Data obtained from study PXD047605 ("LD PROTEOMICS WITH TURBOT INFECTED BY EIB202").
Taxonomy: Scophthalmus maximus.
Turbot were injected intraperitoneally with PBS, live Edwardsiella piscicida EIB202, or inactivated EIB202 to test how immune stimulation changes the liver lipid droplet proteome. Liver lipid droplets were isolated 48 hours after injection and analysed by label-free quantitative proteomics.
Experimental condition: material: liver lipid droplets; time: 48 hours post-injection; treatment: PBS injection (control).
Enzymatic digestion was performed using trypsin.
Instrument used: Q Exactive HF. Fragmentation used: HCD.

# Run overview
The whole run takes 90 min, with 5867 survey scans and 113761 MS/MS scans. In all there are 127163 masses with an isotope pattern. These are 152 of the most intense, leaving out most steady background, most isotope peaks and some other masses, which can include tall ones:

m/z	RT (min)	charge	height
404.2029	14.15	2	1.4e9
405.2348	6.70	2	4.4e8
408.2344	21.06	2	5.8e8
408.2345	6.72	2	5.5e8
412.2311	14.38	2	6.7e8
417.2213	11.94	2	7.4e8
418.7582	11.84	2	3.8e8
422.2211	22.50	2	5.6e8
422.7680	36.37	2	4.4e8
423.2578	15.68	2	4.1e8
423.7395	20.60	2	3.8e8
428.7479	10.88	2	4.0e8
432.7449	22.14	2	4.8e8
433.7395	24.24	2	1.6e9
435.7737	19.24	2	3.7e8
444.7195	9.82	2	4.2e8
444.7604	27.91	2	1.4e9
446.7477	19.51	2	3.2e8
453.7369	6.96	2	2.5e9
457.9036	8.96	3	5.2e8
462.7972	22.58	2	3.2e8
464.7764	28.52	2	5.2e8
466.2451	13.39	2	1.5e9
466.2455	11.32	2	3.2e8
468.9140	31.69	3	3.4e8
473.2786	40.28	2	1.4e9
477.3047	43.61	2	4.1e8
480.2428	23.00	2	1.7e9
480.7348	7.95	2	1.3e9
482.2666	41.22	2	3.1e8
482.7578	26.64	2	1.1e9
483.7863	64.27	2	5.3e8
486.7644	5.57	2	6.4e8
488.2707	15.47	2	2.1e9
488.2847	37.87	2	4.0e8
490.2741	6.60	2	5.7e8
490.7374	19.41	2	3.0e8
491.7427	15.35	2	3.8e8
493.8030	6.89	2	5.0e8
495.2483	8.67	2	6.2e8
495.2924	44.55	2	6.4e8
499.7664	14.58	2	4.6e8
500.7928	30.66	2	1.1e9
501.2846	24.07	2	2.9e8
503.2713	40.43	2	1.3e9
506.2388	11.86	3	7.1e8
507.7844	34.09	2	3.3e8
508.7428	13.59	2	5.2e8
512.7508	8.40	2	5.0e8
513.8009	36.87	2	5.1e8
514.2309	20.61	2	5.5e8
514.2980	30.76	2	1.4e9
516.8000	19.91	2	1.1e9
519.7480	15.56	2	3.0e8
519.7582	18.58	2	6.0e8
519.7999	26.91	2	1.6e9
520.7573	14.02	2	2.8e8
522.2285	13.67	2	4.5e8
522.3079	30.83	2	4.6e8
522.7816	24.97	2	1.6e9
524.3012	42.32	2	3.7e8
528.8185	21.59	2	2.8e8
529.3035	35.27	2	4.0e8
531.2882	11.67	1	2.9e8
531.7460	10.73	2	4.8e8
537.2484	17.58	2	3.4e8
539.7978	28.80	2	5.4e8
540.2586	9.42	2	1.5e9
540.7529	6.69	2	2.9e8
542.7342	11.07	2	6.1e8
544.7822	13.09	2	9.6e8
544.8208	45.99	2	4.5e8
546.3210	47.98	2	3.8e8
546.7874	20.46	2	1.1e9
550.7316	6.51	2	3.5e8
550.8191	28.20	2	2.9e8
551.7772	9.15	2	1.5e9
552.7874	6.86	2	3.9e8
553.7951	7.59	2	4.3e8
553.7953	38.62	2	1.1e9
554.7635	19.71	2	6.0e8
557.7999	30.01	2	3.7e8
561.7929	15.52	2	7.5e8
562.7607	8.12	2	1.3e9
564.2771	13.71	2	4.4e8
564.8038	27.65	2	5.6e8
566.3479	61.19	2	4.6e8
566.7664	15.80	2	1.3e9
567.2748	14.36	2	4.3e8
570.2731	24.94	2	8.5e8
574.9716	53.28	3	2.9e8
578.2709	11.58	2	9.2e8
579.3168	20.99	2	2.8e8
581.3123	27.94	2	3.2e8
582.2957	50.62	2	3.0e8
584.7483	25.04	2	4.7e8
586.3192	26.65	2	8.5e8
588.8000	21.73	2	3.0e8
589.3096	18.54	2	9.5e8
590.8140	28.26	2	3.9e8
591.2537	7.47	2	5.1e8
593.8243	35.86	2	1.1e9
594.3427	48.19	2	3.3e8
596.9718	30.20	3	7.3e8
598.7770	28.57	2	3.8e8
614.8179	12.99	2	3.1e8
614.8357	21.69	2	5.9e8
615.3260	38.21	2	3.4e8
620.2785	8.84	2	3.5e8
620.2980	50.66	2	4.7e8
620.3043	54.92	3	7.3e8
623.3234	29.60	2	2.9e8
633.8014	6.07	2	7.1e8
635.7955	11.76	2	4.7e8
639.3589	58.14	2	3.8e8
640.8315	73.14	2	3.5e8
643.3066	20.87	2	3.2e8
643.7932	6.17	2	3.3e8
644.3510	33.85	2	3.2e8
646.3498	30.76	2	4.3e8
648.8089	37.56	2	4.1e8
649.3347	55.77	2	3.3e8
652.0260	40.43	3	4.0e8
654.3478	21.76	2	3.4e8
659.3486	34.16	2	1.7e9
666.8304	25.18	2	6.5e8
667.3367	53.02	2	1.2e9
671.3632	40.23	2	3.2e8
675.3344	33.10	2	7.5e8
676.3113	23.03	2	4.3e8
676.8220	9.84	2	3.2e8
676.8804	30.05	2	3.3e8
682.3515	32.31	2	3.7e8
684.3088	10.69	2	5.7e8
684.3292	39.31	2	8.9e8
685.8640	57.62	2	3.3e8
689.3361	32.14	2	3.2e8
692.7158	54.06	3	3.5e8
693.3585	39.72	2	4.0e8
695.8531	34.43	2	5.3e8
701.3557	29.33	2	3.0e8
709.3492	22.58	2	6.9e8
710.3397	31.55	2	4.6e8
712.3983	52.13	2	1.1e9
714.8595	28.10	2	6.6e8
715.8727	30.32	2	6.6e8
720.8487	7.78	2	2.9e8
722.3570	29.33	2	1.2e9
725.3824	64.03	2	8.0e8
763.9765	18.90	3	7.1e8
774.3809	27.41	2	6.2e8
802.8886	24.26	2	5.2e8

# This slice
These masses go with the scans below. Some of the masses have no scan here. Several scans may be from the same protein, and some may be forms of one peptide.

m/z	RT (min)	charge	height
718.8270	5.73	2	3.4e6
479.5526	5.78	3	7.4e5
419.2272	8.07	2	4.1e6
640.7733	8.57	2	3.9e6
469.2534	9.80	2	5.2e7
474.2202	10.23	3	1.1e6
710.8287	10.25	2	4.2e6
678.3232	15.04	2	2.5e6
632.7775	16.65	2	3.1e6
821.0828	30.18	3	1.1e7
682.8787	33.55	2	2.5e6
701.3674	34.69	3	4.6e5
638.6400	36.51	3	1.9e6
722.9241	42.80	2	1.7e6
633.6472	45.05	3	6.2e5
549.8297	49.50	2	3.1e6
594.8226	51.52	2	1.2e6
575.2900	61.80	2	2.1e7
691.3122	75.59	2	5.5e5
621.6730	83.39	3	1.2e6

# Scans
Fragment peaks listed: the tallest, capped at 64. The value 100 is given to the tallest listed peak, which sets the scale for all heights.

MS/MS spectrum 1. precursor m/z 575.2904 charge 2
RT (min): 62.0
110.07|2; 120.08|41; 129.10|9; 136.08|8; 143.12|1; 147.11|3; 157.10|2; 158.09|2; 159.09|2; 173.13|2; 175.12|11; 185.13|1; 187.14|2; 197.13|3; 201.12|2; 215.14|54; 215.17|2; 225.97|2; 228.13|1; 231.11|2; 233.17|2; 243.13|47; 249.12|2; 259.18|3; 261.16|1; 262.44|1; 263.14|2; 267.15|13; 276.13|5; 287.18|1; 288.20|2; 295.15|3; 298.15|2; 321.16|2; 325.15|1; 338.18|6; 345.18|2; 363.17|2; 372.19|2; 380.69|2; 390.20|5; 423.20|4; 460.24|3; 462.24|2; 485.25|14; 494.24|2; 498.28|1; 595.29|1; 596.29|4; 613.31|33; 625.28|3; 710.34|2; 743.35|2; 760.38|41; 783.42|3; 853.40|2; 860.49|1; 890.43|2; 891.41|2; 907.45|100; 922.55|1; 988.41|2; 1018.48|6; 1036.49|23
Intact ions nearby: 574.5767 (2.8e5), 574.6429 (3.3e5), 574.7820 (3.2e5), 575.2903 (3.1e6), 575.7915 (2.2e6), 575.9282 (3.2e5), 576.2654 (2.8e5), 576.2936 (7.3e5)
Top hit: LEFFQFYR
How sure: confident, 99%
Protein: Reticulon (F2P81_009860, A0A6A4SPE9)
What each peak is:
m/z 175.12: y1
m/z 338.18: y2
m/z 485.25: y3
m/z 613.31: y4
m/z 760.38: y5
m/z 380.69: y5^2
m/z 907.45: y6
m/z 1036.49: y7
m/z 243.13: b2
m/z 390.20: b3
m/z 158.09: y1-NH3
m/z 321.16: y2-NH3
m/z 596.29: y4-NH3
m/z 743.35: y5-NH3
m/z 890.43: y6-NH3
m/z 1018.48: y7-H2O
m/z 215.14: a2
m/z 267.15: int FF-CO
m/z 276.13: int FQ
m/z 295.15: int FF
m/z 423.20: int FFQ
m/z 120.08: immonium F
m/z 136.08: immonium Y

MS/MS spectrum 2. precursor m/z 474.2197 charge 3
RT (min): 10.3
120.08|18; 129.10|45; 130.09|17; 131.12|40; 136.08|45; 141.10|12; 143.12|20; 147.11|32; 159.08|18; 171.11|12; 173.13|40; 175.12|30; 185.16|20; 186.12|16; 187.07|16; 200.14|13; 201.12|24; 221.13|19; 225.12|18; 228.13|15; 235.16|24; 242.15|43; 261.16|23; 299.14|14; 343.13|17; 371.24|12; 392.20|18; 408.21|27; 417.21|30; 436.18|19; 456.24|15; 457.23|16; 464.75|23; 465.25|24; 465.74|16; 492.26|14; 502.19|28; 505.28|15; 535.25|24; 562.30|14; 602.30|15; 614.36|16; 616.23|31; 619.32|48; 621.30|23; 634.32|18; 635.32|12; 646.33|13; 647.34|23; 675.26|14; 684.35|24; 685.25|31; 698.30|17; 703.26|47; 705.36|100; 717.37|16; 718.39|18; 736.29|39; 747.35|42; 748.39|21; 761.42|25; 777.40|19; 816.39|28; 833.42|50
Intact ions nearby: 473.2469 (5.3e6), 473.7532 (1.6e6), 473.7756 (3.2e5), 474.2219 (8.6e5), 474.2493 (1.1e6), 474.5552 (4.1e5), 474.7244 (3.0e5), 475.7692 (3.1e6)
Top hit: RDDDNSVNLMNK
How sure: confident, 99%
Protein: Reticulon (F2P81_009860, A0A6A4SPE9)
What each peak is:
m/z 147.11: y1
m/z 261.16: y2
m/z 392.20: y3
m/z 505.28: y4
m/z 619.32: y5
m/z 718.39: y6
m/z 502.19: b4
m/z 616.23: b5
m/z 703.26: b6
m/z 129.10: y1-H2O
m/z 130.09: y1-NH3
m/z 685.25: b6-H2O
m/z 343.13: b6-H2O^2
m/z 675.26: a6

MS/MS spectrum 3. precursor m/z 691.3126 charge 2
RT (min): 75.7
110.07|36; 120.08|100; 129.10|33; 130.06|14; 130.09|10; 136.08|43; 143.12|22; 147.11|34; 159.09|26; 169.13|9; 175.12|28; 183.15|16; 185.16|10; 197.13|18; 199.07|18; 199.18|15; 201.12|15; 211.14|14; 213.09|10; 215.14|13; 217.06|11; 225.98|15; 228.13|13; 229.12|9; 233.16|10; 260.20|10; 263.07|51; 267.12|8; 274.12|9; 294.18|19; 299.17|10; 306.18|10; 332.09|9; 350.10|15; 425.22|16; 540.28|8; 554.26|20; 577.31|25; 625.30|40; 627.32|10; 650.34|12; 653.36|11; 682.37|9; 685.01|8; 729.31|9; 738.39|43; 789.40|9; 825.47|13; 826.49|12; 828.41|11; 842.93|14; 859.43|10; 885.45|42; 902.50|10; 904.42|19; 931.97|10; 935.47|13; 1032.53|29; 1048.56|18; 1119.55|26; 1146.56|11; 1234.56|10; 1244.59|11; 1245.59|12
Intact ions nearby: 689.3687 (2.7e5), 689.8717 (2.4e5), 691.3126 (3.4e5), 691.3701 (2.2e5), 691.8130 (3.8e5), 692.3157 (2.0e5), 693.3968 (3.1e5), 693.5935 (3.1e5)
Top hit: M[Oxidation]DSFFLAEMFK
How sure: confident, 99%
Protein: alpha-1,2-Mannosidase (A0A8D3ADU7)
What each peak is:
m/z 147.11: y1
m/z 294.18: y2
m/z 425.22: y3
m/z 554.26: y4
m/z 625.30: y5
m/z 738.39: y6
m/z 885.45: y7
m/z 1032.53: y8
m/z 1119.55: y9
m/z 263.07: b2
m/z 350.10: b3
m/z 129.10: y1-H2O
m/z 130.09: y1-NH3
m/z 199.07: b2-CH4SO
m/z 332.09: b3-H2O
m/z 120.08: immonium F

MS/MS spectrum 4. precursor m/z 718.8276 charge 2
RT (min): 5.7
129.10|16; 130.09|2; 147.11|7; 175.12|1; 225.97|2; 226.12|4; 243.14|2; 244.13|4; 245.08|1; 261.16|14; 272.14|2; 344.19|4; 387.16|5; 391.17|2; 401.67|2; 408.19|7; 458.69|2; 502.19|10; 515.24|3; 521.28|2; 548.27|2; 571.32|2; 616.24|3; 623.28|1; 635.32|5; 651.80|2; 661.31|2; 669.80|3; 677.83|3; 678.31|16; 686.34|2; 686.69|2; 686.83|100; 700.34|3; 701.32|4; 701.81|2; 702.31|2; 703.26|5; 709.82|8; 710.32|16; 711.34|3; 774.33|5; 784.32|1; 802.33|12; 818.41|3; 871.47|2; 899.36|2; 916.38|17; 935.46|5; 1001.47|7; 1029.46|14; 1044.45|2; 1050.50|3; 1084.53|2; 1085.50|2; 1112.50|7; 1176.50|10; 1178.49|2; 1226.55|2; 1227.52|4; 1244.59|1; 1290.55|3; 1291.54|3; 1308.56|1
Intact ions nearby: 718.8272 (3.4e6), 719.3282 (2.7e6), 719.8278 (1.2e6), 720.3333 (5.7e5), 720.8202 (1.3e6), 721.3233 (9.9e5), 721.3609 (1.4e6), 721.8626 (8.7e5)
Relative to scan 2, the neutral mass is about 16.00 Da heavier. Recurring here: that scan's b4, b6, y1 and y2. Moved by the same mass: scan 2's y3 to 408.19, y4 to 521.28, y5 to 635.32.
Top hit: RDDDNSVNLM[Oxidation]NK
How sure: confident, 99%
Protein: Reticulon (F2P81_009860, A0A6A4SPE9)
What each peak is:
m/z 147.11: y1
m/z 261.16: y2
m/z 408.19: y3
m/z 521.28: y4
m/z 635.32: y5
m/z 935.46: y8
m/z 1050.50: y9
m/z 272.14: b2
m/z 387.16: b3
m/z 502.19: b4
m/z 703.26: b6
m/z 802.33: b7
m/z 401.67: b7^2
m/z 916.38: b8
m/z 458.69: b8^2
m/z 1029.46: b9
m/z 515.24: b9^2
m/z 1176.50: b10
m/z 1290.55: b11
m/z 129.10: y1-H2O
m/z 130.09: y1-NH3
m/z 243.14: y2-H2O
m/z 244.13: y2-NH3
m/z 344.19: y3-CH4SO
m/z 391.17: y3-NH3
m/z 571.32: y5-CH4SO
m/z 871.47: y8-CH4SO
m/z 784.32: b7-H2O
m/z 899.36: b8-NH3
m/z 1112.50: b10-CH4SO
m/z 774.33: a7
m/z 1001.47: a9
m/z 686.83: p-CH4SO^2
m/z 709.82: p-H2O^2
m/z 710.32: p-NH3^2

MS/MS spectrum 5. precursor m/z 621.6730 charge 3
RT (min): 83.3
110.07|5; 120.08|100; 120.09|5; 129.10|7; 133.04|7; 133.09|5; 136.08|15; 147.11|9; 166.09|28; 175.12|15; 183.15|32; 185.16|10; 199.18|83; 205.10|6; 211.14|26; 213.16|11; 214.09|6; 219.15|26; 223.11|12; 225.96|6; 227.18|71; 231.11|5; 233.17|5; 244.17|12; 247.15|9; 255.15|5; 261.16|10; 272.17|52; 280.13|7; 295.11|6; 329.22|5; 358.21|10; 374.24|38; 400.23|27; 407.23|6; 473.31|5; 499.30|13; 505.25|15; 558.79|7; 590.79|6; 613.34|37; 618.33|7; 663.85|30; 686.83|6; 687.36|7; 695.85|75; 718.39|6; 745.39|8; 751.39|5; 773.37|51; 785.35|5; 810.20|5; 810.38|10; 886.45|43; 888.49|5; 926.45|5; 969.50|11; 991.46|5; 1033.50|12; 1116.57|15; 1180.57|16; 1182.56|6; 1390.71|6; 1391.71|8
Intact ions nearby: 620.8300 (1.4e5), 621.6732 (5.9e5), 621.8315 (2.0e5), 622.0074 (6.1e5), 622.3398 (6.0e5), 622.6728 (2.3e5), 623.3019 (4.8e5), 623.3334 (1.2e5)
Top hit: LLFVPLFM[Oxidation]LC[Carbamidomethyl]NVQPR
How sure: confident, 99%
Protein: Reticulon (F2P81_009860, A0A6A4SPE9)
What each peak is:
m/z 175.12: y1
m/z 272.17: y2
m/z 400.23: y3
m/z 499.30: y4
m/z 613.34: y5
m/z 773.37: y6
m/z 886.45: y7
m/z 1033.50: y8
m/z 1180.57: y9
m/z 590.79: y9^2
m/z 1390.71: y11
m/z 695.85: y11^2
m/z 745.39: y12^2
m/z 227.18: b2
m/z 374.24: b3
m/z 473.31: b4
m/z 255.15: y2-NH3
m/z 1116.57: y9-CH4SO
m/z 663.85: y11-CH4SO^2
m/z 199.18: a2
m/z 183.15: int PL-CO
m/z 211.14: int PL
m/z 219.15: int FV-CO
m/z 233.17: int LF-CO
m/z 247.15: int FV
m/z 261.16: int LF
m/z 295.11: int FM[Oxidation]
m/z 358.21: int PLF
m/z 505.25: int PLFM[Oxidation]
m/z 618.33: int PLFM[Oxidation]L
m/z 120.08: immonium F
m/z 133.04: immonium C(cam)
m/z 1391.71: y11 13C

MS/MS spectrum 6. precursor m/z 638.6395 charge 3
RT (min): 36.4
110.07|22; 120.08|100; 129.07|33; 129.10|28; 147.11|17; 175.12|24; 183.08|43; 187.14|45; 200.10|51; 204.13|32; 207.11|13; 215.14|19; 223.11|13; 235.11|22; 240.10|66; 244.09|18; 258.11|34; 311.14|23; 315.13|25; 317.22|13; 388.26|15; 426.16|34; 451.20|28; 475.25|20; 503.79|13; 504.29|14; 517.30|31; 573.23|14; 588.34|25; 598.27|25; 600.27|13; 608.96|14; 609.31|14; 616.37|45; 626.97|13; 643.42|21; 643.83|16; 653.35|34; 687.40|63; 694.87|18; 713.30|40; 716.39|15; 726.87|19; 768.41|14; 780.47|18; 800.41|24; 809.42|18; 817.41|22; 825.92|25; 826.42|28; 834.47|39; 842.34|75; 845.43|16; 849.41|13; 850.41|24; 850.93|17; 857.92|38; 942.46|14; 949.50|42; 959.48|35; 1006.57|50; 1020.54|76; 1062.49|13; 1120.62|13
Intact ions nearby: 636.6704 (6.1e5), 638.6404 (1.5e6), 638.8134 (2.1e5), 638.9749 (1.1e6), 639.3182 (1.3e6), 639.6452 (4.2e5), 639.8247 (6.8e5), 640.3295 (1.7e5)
Top hit: AQDFM[Oxidation]ANNPEHLELLR
How sure: probable, 90%
Protein: alpha-1,2-Mannosidase (A0A8D3ADU7)
What each peak is:
m/z 175.12: y1
m/z 643.42: y5
m/z 780.47: y6
m/z 1006.57: y8
m/z 503.79: y8^2
m/z 1120.62: y9
m/z 653.35: y11^2
m/z 726.87: y12^2
m/z 800.41: y13^2
m/z 857.92: y14^2
m/z 200.10: b2
m/z 315.13: b3
m/z 694.87: y12-CH4SO^2
m/z 825.92: y14-CH4SO^2
m/z 849.41: y14-NH3^2
m/z 183.08: b2-NH3
m/z 110.07: immonium H
m/z 120.08: immonium F
m/z 826.42: y14-CH4SO^2 13C
Likely co-fragmented peptide: EQADFAVEALGK (2+, m/z 639.33): y1 147.11, y2 204.13, b2 258.11, y3 317.22, y4 388.26, y5 517.30, y6 616.37, y7 687.40, y8 834.47, y9 949.50, y10 1020.54

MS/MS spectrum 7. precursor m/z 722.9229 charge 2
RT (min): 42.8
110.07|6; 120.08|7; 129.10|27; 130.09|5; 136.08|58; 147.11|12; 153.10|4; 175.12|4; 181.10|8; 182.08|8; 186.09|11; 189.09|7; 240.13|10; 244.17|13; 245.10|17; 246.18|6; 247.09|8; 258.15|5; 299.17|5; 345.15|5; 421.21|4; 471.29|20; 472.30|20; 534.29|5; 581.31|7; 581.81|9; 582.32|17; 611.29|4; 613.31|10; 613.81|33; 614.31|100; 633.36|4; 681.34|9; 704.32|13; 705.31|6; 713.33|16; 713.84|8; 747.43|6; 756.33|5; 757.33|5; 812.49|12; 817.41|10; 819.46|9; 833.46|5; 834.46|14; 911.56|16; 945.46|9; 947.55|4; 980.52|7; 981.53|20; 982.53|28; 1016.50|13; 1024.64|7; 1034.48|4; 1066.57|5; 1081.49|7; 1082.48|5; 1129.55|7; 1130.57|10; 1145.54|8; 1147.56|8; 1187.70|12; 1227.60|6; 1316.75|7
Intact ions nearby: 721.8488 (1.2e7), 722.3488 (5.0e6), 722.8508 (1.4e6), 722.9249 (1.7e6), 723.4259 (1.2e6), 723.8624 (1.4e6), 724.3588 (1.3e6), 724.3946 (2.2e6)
Top hit: KEYIVVVLEGAPK
How sure: confident, 99%
Protein: Putative apoptosis-inducing factor 1 mitochondrial-like (SMAX5B_015347, A0A2U9C8U7)
What each peak is:
m/z 147.11: y1
m/z 244.17: y2
m/z 812.49: y8
m/z 911.56: y9
m/z 1024.64: y10
m/z 1187.70: y11
m/z 1316.75: y12
m/z 258.15: b2
m/z 421.21: b3
m/z 534.29: b4
m/z 633.36: b5
m/z 129.10: y1-H2O
m/z 130.09: y1-NH3
m/z 299.17: y6-NH3^2
m/z 240.13: b2-H2O
m/z 136.08: immonium Y
Likely co-fragmented peptide: ANLEAQIAEAEER (2+, m/z 722.36): y1 175.12, b2 186.09, y6 704.32, y7 817.41, y9 1016.50, y10 1145.54

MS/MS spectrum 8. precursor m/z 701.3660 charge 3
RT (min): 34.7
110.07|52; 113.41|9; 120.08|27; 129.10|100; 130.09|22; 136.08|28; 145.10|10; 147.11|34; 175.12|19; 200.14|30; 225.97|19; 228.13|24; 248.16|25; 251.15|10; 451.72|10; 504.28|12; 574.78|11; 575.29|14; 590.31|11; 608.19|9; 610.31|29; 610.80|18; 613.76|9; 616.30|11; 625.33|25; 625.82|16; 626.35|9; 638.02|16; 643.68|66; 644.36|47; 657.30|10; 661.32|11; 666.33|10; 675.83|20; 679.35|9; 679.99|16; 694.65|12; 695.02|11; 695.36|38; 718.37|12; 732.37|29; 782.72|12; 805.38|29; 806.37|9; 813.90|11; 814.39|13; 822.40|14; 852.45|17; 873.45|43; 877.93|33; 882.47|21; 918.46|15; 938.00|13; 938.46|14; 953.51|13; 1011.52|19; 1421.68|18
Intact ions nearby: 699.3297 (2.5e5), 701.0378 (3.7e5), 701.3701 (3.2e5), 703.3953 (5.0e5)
Top hit: GDIRPAIETHEMLYQVTK at M+1
How sure: confident, 99%
Protein: alpha-1,2-Mannosidase (A0A8D3ADU7)
What each peak is:
m/z 147.11: y1
m/z 248.16: y2
m/z 882.47: y7
m/z 1011.52: y8
m/z 574.78: y9^2
m/z 643.68: y16^3
m/z 852.45: b8
m/z 953.51: b9
m/z 610.31: b11^2
m/z 675.83: b12^2
m/z 732.37: b13^2
m/z 813.90: b14^2
m/z 877.93: b15^2
m/z 129.10: y1-H2O
m/z 130.09: y1-NH3
m/z 616.30: y10-H2O^2
m/z 805.38: b14-NH3^2
m/z 918.46: b16-H2O^2
m/z 695.02: p-H2O^3
m/z 695.36: p-NH3^3
m/z 200.14: int QV-CO
m/z 228.13: int QV
m/z 504.28: int LYQV
m/z 110.07: immonium H
m/z 136.08: immonium Y
m/z 575.29: y9^2 13C

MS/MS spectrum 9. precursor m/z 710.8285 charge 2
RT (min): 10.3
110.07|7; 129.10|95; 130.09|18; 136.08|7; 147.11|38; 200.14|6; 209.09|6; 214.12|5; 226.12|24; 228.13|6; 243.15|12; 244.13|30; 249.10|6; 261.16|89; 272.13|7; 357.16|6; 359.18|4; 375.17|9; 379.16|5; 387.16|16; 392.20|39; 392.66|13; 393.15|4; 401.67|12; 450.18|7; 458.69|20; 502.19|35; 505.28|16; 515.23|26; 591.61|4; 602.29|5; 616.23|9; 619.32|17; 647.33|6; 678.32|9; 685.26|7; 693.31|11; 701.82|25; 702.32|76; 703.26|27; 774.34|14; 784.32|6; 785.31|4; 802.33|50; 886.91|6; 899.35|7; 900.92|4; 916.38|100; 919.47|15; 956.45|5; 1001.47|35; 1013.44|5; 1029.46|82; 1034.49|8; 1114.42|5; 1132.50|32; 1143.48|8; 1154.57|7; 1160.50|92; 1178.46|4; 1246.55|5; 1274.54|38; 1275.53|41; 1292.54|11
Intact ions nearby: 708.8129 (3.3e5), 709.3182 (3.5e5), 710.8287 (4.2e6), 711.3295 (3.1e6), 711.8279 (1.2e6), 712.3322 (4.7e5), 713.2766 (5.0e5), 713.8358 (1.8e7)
The same neutral mass as scan 2, in a different charge state and at about the same time. Recurring here: that scan's b4, b5, b6, y1, y2, y3, y4 and y5.
Top hit: RDDDNSVNLMNK
How sure: confident, 99%
Protein: Reticulon (F2P81_009860, A0A6A4SPE9)
What each peak is:
m/z 147.11: y1
m/z 261.16: y2
m/z 392.20: y3
m/z 505.28: y4
m/z 619.32: y5
m/z 919.47: y8
m/z 1034.49: y9
m/z 272.13: b2
m/z 387.16: b3
m/z 502.19: b4
m/z 616.23: b5
m/z 703.26: b6
m/z 802.33: b7
m/z 401.67: b7^2
m/z 916.38: b8
m/z 458.69: b8^2
m/z 1029.46: b9
m/z 515.23: b9^2
m/z 1160.50: b10
m/z 1274.54: b11
m/z 129.10: y1-H2O
m/z 130.09: y1-NH3
m/z 243.15: y2-H2O
m/z 244.13: y2-NH3
m/z 375.17: y3-NH3
m/z 602.29: y5-NH3
m/z 1132.50: y10-NH3
m/z 685.26: b6-H2O
m/z 784.32: b7-H2O
m/z 785.31: b7-NH3
m/z 392.66: b7-H2O^2
m/z 393.15: b7-NH3^2
m/z 899.35: b8-NH3
m/z 450.18: b8-NH3^2
m/z 1143.48: b10-NH3
m/z 774.34: a7
m/z 1001.47: a9
m/z 1246.55: a11
m/z 701.82: p-H2O^2
m/z 702.32: p-NH3^2
m/z 200.14: int NL-CO
m/z 214.12: int VN
m/z 228.13: int NL
m/z 359.18: int NLM

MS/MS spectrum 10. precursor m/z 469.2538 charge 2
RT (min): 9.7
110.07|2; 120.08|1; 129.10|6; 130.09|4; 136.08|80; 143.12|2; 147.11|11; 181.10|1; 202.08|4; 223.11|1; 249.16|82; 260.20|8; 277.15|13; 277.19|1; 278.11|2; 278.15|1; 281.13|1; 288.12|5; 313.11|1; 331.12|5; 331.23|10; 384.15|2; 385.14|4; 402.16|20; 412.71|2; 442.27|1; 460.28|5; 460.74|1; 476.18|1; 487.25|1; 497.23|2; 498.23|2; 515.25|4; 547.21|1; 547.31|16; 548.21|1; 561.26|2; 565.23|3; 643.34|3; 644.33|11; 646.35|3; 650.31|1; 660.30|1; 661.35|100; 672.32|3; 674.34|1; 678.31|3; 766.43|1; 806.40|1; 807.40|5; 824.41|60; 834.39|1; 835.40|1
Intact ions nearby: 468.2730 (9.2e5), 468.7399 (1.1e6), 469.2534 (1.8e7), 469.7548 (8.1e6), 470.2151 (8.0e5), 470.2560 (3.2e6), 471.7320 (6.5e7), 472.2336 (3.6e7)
Top hit: none found

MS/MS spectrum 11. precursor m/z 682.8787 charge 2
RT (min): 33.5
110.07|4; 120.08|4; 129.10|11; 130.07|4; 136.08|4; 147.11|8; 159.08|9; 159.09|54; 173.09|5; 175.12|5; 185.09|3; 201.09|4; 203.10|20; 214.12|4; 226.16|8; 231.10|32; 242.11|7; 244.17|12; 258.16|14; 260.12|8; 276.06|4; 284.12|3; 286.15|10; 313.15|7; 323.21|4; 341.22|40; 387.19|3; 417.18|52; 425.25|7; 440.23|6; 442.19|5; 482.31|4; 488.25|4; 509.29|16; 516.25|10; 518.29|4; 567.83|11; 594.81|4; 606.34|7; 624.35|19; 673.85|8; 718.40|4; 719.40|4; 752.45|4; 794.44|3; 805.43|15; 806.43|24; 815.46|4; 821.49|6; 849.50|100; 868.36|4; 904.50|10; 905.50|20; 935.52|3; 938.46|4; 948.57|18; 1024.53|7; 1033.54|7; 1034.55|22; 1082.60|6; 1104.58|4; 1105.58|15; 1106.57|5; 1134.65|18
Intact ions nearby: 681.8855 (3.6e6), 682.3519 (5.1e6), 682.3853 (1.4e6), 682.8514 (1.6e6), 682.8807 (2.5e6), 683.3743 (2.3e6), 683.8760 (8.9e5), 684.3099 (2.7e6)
Top hit: TEWVPKPWPPK
How sure: probable, 90%
Protein: Putative apoptosis-inducing factor 1 mitochondrial-like (SMAX5B_015347, A0A2U9C8U7)
What each peak is:
m/z 147.11: y1
m/z 244.17: y2
m/z 341.22: y3
m/z 624.35: y5
m/z 752.45: y6
m/z 849.50: y7
m/z 425.25: y7^2
m/z 948.57: y8
m/z 1134.65: y9
m/z 567.83: y9^2
m/z 231.10: b2
m/z 417.18: b3
m/z 516.25: b4
m/z 1024.53: b8
m/z 129.10: y1-H2O
m/z 226.16: y2-H2O
m/z 323.21: y3-H2O
m/z 509.29: y4-H2O
m/z 203.10: a2
m/z 488.25: a4
m/z 258.16: int WV-CO
m/z 286.15: int WV
m/z 606.34: int PKPWP
m/z 159.09: immonium W
Likely co-fragmented peptide: TGTAEVSSILEEK (2+, m/z 682.35): b2 159.08, b3 260.12, y6 718.40, y7 805.43, y8 904.50, y9 1033.54, y10 1104.58

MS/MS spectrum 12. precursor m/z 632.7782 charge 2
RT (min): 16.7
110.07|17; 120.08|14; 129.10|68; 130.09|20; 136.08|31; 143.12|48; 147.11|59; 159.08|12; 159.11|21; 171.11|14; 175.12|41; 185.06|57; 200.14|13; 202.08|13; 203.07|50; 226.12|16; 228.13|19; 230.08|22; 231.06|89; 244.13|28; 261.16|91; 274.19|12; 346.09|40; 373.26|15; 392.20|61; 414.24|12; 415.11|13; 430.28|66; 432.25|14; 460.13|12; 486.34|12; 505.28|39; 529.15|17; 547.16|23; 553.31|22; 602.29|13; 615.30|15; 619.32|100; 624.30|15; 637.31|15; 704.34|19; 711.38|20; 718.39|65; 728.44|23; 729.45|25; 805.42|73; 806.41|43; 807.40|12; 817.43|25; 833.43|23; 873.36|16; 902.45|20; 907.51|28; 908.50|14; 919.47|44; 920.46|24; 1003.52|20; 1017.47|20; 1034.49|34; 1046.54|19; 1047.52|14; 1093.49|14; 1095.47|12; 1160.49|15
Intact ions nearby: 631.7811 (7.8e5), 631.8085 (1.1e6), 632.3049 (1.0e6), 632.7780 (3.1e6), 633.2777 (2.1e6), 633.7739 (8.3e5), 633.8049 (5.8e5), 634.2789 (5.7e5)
Compared with scan 2, this peptide measures about 156.10 Da lighter. Shared peaks include scan 2's y1, y2, y3, y4, y5 and y6. Shifted by that mass: scan 2's b4 to 346.09 (b3 here), b5 to 460.13 (b4 here), b6 to 547.16 (b5 here).
Top hit: DDDNSVNLMNK
How sure: confident, 99%
Protein: Reticulon (F2P81_009860, A0A6A4SPE9)
What each peak is:
m/z 147.11: y1
m/z 261.16: y2
m/z 392.20: y3
m/z 505.28: y4
m/z 619.32: y5
m/z 718.39: y6
m/z 805.42: y7
m/z 919.47: y8
m/z 1034.49: y9
m/z 231.06: b2
m/z 346.09: b3
m/z 460.13: b4
m/z 547.16: b5
m/z 873.36: b8
m/z 129.10: y1-H2O
m/z 130.09: y1-NH3
m/z 244.13: y2-NH3
m/z 602.29: y5-NH3
m/z 902.45: y8-NH3
m/z 1017.47: y9-NH3
m/z 529.15: b5-H2O
m/z 203.07: a2
m/z 200.14: int NL-CO
m/z 202.08: int NS
m/z 228.13: int NL
m/z 230.08: int DN
m/z 414.24: int SVNL

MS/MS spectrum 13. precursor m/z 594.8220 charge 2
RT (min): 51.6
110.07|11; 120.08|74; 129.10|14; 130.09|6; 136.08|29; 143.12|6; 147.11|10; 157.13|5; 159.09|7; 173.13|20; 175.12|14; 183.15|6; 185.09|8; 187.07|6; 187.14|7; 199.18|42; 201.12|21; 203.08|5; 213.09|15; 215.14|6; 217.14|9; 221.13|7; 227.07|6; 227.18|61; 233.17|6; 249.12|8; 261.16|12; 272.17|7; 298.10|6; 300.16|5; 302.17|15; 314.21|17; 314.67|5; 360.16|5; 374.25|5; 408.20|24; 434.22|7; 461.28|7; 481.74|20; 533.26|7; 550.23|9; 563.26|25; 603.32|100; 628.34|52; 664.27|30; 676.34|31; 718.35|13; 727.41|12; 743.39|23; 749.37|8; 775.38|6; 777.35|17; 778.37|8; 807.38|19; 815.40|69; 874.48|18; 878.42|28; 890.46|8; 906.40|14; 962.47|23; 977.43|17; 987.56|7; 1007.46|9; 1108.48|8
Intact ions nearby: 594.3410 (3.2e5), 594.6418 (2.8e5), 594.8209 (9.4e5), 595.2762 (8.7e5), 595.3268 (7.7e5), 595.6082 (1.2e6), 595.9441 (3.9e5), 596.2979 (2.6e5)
Top hit: LLFPDPAYPR
How sure: confident, 99%
Protein: alpha-1,2-Mannosidase (A0A8D3ADU7)
What each peak is:
m/z 175.12: y1
m/z 272.17: y2
m/z 603.32: y5
m/z 302.17: y5^2
m/z 718.35: y6
m/z 815.40: y7
m/z 408.20: y7^2
m/z 962.47: y8
m/z 481.74: y8^2
m/z 227.18: b2
m/z 374.25: b3
m/z 199.18: a2
m/z 185.09: int PD-CO
m/z 213.09: int PD
m/z 360.16: int FPD
m/z 120.08: immonium F
m/z 136.08: immonium Y
Likely co-fragmented peptide: RYDDNLEAMLEC[Carbamidomethyl]VR (3+, m/z 595.28): y3 434.22, b4 550.23, y4 563.26, b5 664.27, y5 676.34, y6 807.38, y7 878.42, b7 906.40, b8 977.43, y8 1007.46, b9 1108.48

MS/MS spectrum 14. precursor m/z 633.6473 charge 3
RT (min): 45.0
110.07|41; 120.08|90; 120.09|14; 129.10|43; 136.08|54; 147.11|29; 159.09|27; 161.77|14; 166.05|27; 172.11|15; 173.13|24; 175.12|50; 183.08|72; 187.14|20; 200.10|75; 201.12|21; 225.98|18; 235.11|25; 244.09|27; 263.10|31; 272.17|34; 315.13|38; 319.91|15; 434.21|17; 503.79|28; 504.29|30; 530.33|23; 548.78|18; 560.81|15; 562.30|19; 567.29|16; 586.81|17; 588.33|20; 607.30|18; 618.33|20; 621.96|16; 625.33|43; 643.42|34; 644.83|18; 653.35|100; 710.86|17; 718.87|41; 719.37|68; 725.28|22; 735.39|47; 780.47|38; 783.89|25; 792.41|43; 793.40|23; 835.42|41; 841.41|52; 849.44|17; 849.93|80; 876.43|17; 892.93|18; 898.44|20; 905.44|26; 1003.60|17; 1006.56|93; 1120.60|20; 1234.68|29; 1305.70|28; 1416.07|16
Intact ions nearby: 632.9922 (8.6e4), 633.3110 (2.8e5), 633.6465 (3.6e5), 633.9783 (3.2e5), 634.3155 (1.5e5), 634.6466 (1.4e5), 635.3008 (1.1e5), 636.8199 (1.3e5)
Top hit: AQDFMANNPEHLELLR at M+1
How sure: confident, 99%
Protein: alpha-1,2-Mannosidase (A0A8D3ADU7)
What each peak is:
m/z 175.12: y1
m/z 530.33: y4
m/z 643.42: y5
m/z 780.47: y6
m/z 1006.56: y8
m/z 503.79: y8^2
m/z 1120.60: y9
m/z 560.81: y9^2
m/z 1234.68: y10
m/z 1305.70: y11
m/z 653.35: y11^2
m/z 718.87: y12^2
m/z 792.41: y13^2
m/z 849.93: y14^2
m/z 200.10: b2
m/z 315.13: b3
m/z 644.83: y11-NH3^2
m/z 783.89: y13-NH3^2
m/z 841.41: y14-NH3^2
m/z 905.44: y15-NH3^2
m/z 183.08: b2-NH3
m/z 172.11: a2
m/z 244.09: int QD
m/z 719.37: int PEHLEL
m/z 110.07: immonium H
m/z 120.08: immonium F
m/z 504.29: y8^2 13C

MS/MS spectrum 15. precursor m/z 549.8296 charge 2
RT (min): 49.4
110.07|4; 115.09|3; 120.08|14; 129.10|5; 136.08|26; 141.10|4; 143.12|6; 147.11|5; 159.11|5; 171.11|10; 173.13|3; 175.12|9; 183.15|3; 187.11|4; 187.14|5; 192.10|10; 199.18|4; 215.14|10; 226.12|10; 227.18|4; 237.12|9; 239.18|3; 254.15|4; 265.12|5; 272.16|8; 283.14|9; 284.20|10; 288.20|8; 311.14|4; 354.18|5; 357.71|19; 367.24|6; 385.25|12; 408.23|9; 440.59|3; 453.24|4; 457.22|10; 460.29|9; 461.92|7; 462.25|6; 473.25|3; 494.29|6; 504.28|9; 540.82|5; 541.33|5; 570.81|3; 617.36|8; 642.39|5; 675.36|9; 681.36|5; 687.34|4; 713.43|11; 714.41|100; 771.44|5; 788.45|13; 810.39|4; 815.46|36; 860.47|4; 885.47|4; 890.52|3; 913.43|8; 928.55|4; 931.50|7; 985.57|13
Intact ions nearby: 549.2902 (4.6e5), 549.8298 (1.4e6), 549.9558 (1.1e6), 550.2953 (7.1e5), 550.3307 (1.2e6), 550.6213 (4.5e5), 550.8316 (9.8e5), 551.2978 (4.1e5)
Top hit: LGITPLSELR
How sure: confident, 99%
Protein: RING-type domain-containing protein (F2P81_023940, A0A6A4RVB5)
What each peak is:
m/z 175.12: y1
m/z 288.20: y2
m/z 504.28: y4
m/z 617.36: y5
m/z 714.41: y6
m/z 357.71: y6^2
m/z 815.46: y7
m/z 408.23: y7^2
m/z 928.55: y8
m/z 985.57: y9
m/z 171.11: b2
m/z 284.20: b3
m/z 385.25: b4
m/z 367.24: b4-H2O
m/z 143.12: a2
m/z 540.82: p-H2O^2
m/z 187.14: int IT-CO
m/z 215.14: int IT
m/z 254.15: int GIT-H2O
m/z 272.16: int GIT

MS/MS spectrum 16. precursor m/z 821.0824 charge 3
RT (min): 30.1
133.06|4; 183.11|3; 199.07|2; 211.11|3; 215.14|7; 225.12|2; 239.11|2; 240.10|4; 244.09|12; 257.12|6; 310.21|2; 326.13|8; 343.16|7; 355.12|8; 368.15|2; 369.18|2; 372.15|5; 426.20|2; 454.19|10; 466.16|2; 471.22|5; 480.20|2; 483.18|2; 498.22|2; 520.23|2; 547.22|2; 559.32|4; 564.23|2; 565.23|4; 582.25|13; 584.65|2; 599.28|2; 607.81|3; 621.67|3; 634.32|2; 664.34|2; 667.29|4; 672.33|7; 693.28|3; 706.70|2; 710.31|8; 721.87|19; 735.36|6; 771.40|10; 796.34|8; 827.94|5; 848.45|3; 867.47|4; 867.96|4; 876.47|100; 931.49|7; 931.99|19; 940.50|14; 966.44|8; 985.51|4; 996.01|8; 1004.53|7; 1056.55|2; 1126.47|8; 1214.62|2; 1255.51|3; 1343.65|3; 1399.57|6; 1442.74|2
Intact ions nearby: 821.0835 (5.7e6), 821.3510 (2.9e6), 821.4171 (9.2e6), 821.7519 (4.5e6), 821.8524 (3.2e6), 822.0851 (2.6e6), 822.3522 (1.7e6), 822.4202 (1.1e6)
Top hit: no peptide assigned
Several fragments fit a peptide of similar m/z: ELGSEC[Carbamidomethyl]GIEFDEEK (2+, m/z 821.35): y4 520.23, y5 667.29, y6 796.34, y8 966.44, y9 1126.47, y10 1255.51, y12 1399.57

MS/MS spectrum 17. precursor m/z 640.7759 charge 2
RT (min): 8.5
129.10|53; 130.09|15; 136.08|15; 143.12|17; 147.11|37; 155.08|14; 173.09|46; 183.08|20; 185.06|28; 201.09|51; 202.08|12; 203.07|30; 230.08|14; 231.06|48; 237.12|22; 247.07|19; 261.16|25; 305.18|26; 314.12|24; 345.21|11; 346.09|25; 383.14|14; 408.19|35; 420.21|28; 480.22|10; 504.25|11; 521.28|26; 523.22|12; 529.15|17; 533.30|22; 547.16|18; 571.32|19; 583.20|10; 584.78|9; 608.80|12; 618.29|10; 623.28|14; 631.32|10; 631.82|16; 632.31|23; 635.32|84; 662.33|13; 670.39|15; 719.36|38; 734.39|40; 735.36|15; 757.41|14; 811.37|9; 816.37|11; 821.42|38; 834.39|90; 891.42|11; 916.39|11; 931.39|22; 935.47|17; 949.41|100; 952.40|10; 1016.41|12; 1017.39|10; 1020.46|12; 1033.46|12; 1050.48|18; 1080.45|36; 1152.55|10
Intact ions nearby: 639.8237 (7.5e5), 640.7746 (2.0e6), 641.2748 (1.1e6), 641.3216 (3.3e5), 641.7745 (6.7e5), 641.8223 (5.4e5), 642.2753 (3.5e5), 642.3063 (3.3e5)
Compared with scan 12, this peptide measures about 16.00 Da heavier. Shared peaks include scan 12's b2, b3, b5, y1 and y2. Moved by the same mass: that scan's y3 to 408.19, y4 to 521.28, y5 to 635.32, y6 to 734.39, y7 to 821.42.
Top hit: DDDNSVNLM[Oxidation]NK
How sure: confident, 99%
Protein: Reticulon (F2P81_009860, A0A6A4SPE9)
What each peak is:
m/z 147.11: y1
m/z 261.16: y2
m/z 408.19: y3
m/z 521.28: y4
m/z 635.32: y5
m/z 734.39: y6
m/z 821.42: y7
m/z 935.47: y8
m/z 231.06: b2
m/z 346.09: b3
m/z 547.16: b5
m/z 129.10: y1-H2O
m/z 130.09: y1-NH3
m/z 504.25: y4-NH3
m/z 571.32: y5-CH4SO
m/z 618.29: y5-NH3
m/z 670.39: y6-CH4SO
m/z 1033.46: y9-NH3
m/z 529.15: b5-H2O
m/z 203.07: a2

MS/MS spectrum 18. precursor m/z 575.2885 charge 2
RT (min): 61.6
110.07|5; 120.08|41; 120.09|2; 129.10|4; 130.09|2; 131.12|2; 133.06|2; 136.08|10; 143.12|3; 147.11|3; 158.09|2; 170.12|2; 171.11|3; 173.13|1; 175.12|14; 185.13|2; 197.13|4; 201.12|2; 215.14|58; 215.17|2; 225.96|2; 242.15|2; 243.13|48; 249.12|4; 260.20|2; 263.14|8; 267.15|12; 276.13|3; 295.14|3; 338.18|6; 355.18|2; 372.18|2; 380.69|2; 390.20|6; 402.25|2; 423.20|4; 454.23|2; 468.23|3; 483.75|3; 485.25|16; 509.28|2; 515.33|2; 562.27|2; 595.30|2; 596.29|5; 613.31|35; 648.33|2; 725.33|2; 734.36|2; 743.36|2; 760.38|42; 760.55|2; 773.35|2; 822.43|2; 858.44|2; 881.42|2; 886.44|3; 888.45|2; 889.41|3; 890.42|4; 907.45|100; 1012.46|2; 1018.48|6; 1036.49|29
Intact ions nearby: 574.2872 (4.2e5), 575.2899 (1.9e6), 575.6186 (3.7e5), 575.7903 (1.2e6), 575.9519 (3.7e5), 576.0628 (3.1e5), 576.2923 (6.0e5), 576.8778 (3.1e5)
Same precursor as scan 1 and at about the same time. Recurring here: that scan's y1, y2, y3, y4, y5, y5^2, y6 and y7.
Top hit: LEFFQFYR
How sure: confident, 99%
Protein: Reticulon (F2P81_009860, A0A6A4SPE9)
What each peak is:
m/z 175.12: y1
m/z 338.18: y2
m/z 485.25: y3
m/z 613.31: y4
m/z 760.38: y5
m/z 380.69: y5^2
m/z 907.45: y6
m/z 1036.49: y7
m/z 243.13: b2
m/z 390.20: b3
m/z 158.09: y1-NH3
m/z 468.23: y3-NH3
m/z 595.30: y4-H2O
m/z 596.29: y4-NH3
m/z 743.36: y5-NH3
m/z 372.18: y5-NH3^2
m/z 890.42: y6-NH3
m/z 1018.48: y7-H2O
m/z 215.14: a2
m/z 267.15: int FF-CO
m/z 276.13: int FQ
m/z 295.14: int FF
m/z 423.20: int FFQ
m/z 120.08: immonium F
m/z 136.08: immonium Y

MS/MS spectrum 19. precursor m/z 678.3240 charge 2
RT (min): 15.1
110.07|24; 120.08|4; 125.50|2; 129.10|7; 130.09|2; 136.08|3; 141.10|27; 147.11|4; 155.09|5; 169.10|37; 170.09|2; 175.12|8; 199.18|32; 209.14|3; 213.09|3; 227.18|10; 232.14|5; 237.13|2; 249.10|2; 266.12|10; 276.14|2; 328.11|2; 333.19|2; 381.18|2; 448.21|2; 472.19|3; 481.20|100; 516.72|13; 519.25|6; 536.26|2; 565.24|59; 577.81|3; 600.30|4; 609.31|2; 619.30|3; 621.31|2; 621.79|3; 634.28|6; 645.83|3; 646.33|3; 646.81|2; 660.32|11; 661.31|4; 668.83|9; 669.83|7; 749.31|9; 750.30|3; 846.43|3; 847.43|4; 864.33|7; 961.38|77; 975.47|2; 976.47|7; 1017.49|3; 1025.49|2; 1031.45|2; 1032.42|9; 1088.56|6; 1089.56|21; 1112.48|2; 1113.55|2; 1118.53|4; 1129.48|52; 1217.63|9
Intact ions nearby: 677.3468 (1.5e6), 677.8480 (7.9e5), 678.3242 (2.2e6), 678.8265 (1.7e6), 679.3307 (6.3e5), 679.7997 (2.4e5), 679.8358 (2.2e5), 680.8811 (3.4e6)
Top hit: IIPAPDDDASEGR
How sure: confident, 99%
Protein: Putative apoptosis-inducing factor 1 mitochondrial-like (SMAX5B_015347, A0A2U9C8U7)
What each peak is:
m/z 175.12: y1
m/z 232.14: y2
m/z 448.21: y4
m/z 519.25: y5
m/z 634.28: y6
m/z 749.31: y7
m/z 864.33: y8
m/z 961.38: y9
m/z 481.20: y9^2
m/z 1032.42: y10
m/z 516.72: y10^2
m/z 1129.48: y11
m/z 565.24: y11^2
m/z 621.79: y12^2
m/z 227.18: b2
m/z 472.19: y9-H2O^2
m/z 199.18: a2
m/z 141.10: int PA-CO
m/z 169.10: int PA
m/z 213.09: int PD
m/z 328.11: int PDD
m/z 381.18: int PAPD
Likely co-fragmented peptide: HQLENLEESVR (2+, m/z 677.34): b2 266.12, y5 619.30, y7 846.43, y8 975.47, y9 1088.56

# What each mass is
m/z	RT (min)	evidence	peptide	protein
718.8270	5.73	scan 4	RDDDNSVNLM[Oxidation]NK	Reticulon (A0A6A4SPE9)
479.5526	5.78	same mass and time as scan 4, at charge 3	RDDDNSVNLM[Oxidation]NK	Reticulon (A0A6A4SPE9)
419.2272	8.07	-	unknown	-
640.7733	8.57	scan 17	DDDNSVNLM[Oxidation]NK	Reticulon (A0A6A4SPE9)
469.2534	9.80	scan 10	unknown	-
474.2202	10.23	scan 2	RDDDNSVNLMNK	Reticulon (A0A6A4SPE9)
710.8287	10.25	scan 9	RDDDNSVNLMNK	Reticulon (A0A6A4SPE9)
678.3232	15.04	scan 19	IIPAPDDDASEGR	Putative apoptosis-inducing factor 1 mitochondrial-like (A0A2U9C8U7)
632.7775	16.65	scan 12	DDDNSVNLMNK	Reticulon (A0A6A4SPE9)
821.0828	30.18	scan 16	unknown	-
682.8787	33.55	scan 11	TEWVPKPWPPK	Putative apoptosis-inducing factor 1 mitochondrial-like (A0A2U9C8U7)
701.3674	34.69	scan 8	GDIRPAIETHEMLYQVTK at M+1	alpha-1,2-Mannosidase (A0A8D3ADU7)
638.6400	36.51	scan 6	AQDFM[Oxidation]ANNPEHLELLR	alpha-1,2-Mannosidase (A0A8D3ADU7)
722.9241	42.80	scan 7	KEYIVVVLEGAPK	Putative apoptosis-inducing factor 1 mitochondrial-like (A0A2U9C8U7)
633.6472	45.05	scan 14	AQDFMANNPEHLELLR at M+1	alpha-1,2-Mannosidase (A0A8D3ADU7)
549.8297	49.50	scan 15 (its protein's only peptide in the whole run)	LGITPLSELR	RING-type domain-containing protein (A0A6A4RVB5) (rests on one peptide)
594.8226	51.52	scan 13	LLFPDPAYPR	alpha-1,2-Mannosidase (A0A8D3ADU7)
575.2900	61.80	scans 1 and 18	LEFFQFYR	Reticulon (A0A6A4SPE9)
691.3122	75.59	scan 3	M[Oxidation]DSFFLAEMFK	alpha-1,2-Mannosidase (A0A8D3ADU7)
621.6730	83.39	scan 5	LLFVPLFM[Oxidation]LC[Carbamidomethyl]NVQPR	Reticulon (A0A6A4SPE9)

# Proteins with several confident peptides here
- Scans 1, 2, 4, 5, 9, 12, 17 and 18: 4 peptides of Reticulon (F2P81_009860, A0A6A4SPE9). These scans cover residues 380-387, 395-406 and 544-558 of its 631 residues.
- Scans 3, 6, 8, 13 and 14: 4 peptides of alpha-1,2-Mannosidase (A0A8D3ADU7). These scans cover residues 350-367, 445-455, 520-529 and 561-576 of its 913 residues.
- Scans 7, 11 and 19: 3 peptides of Putative apoptosis-inducing factor 1 mitochondrial-like (SMAX5B_015347, A0A2U9C8U7). These scans cover residues 84-94, 381-393 and 410-422 of its 431 residues.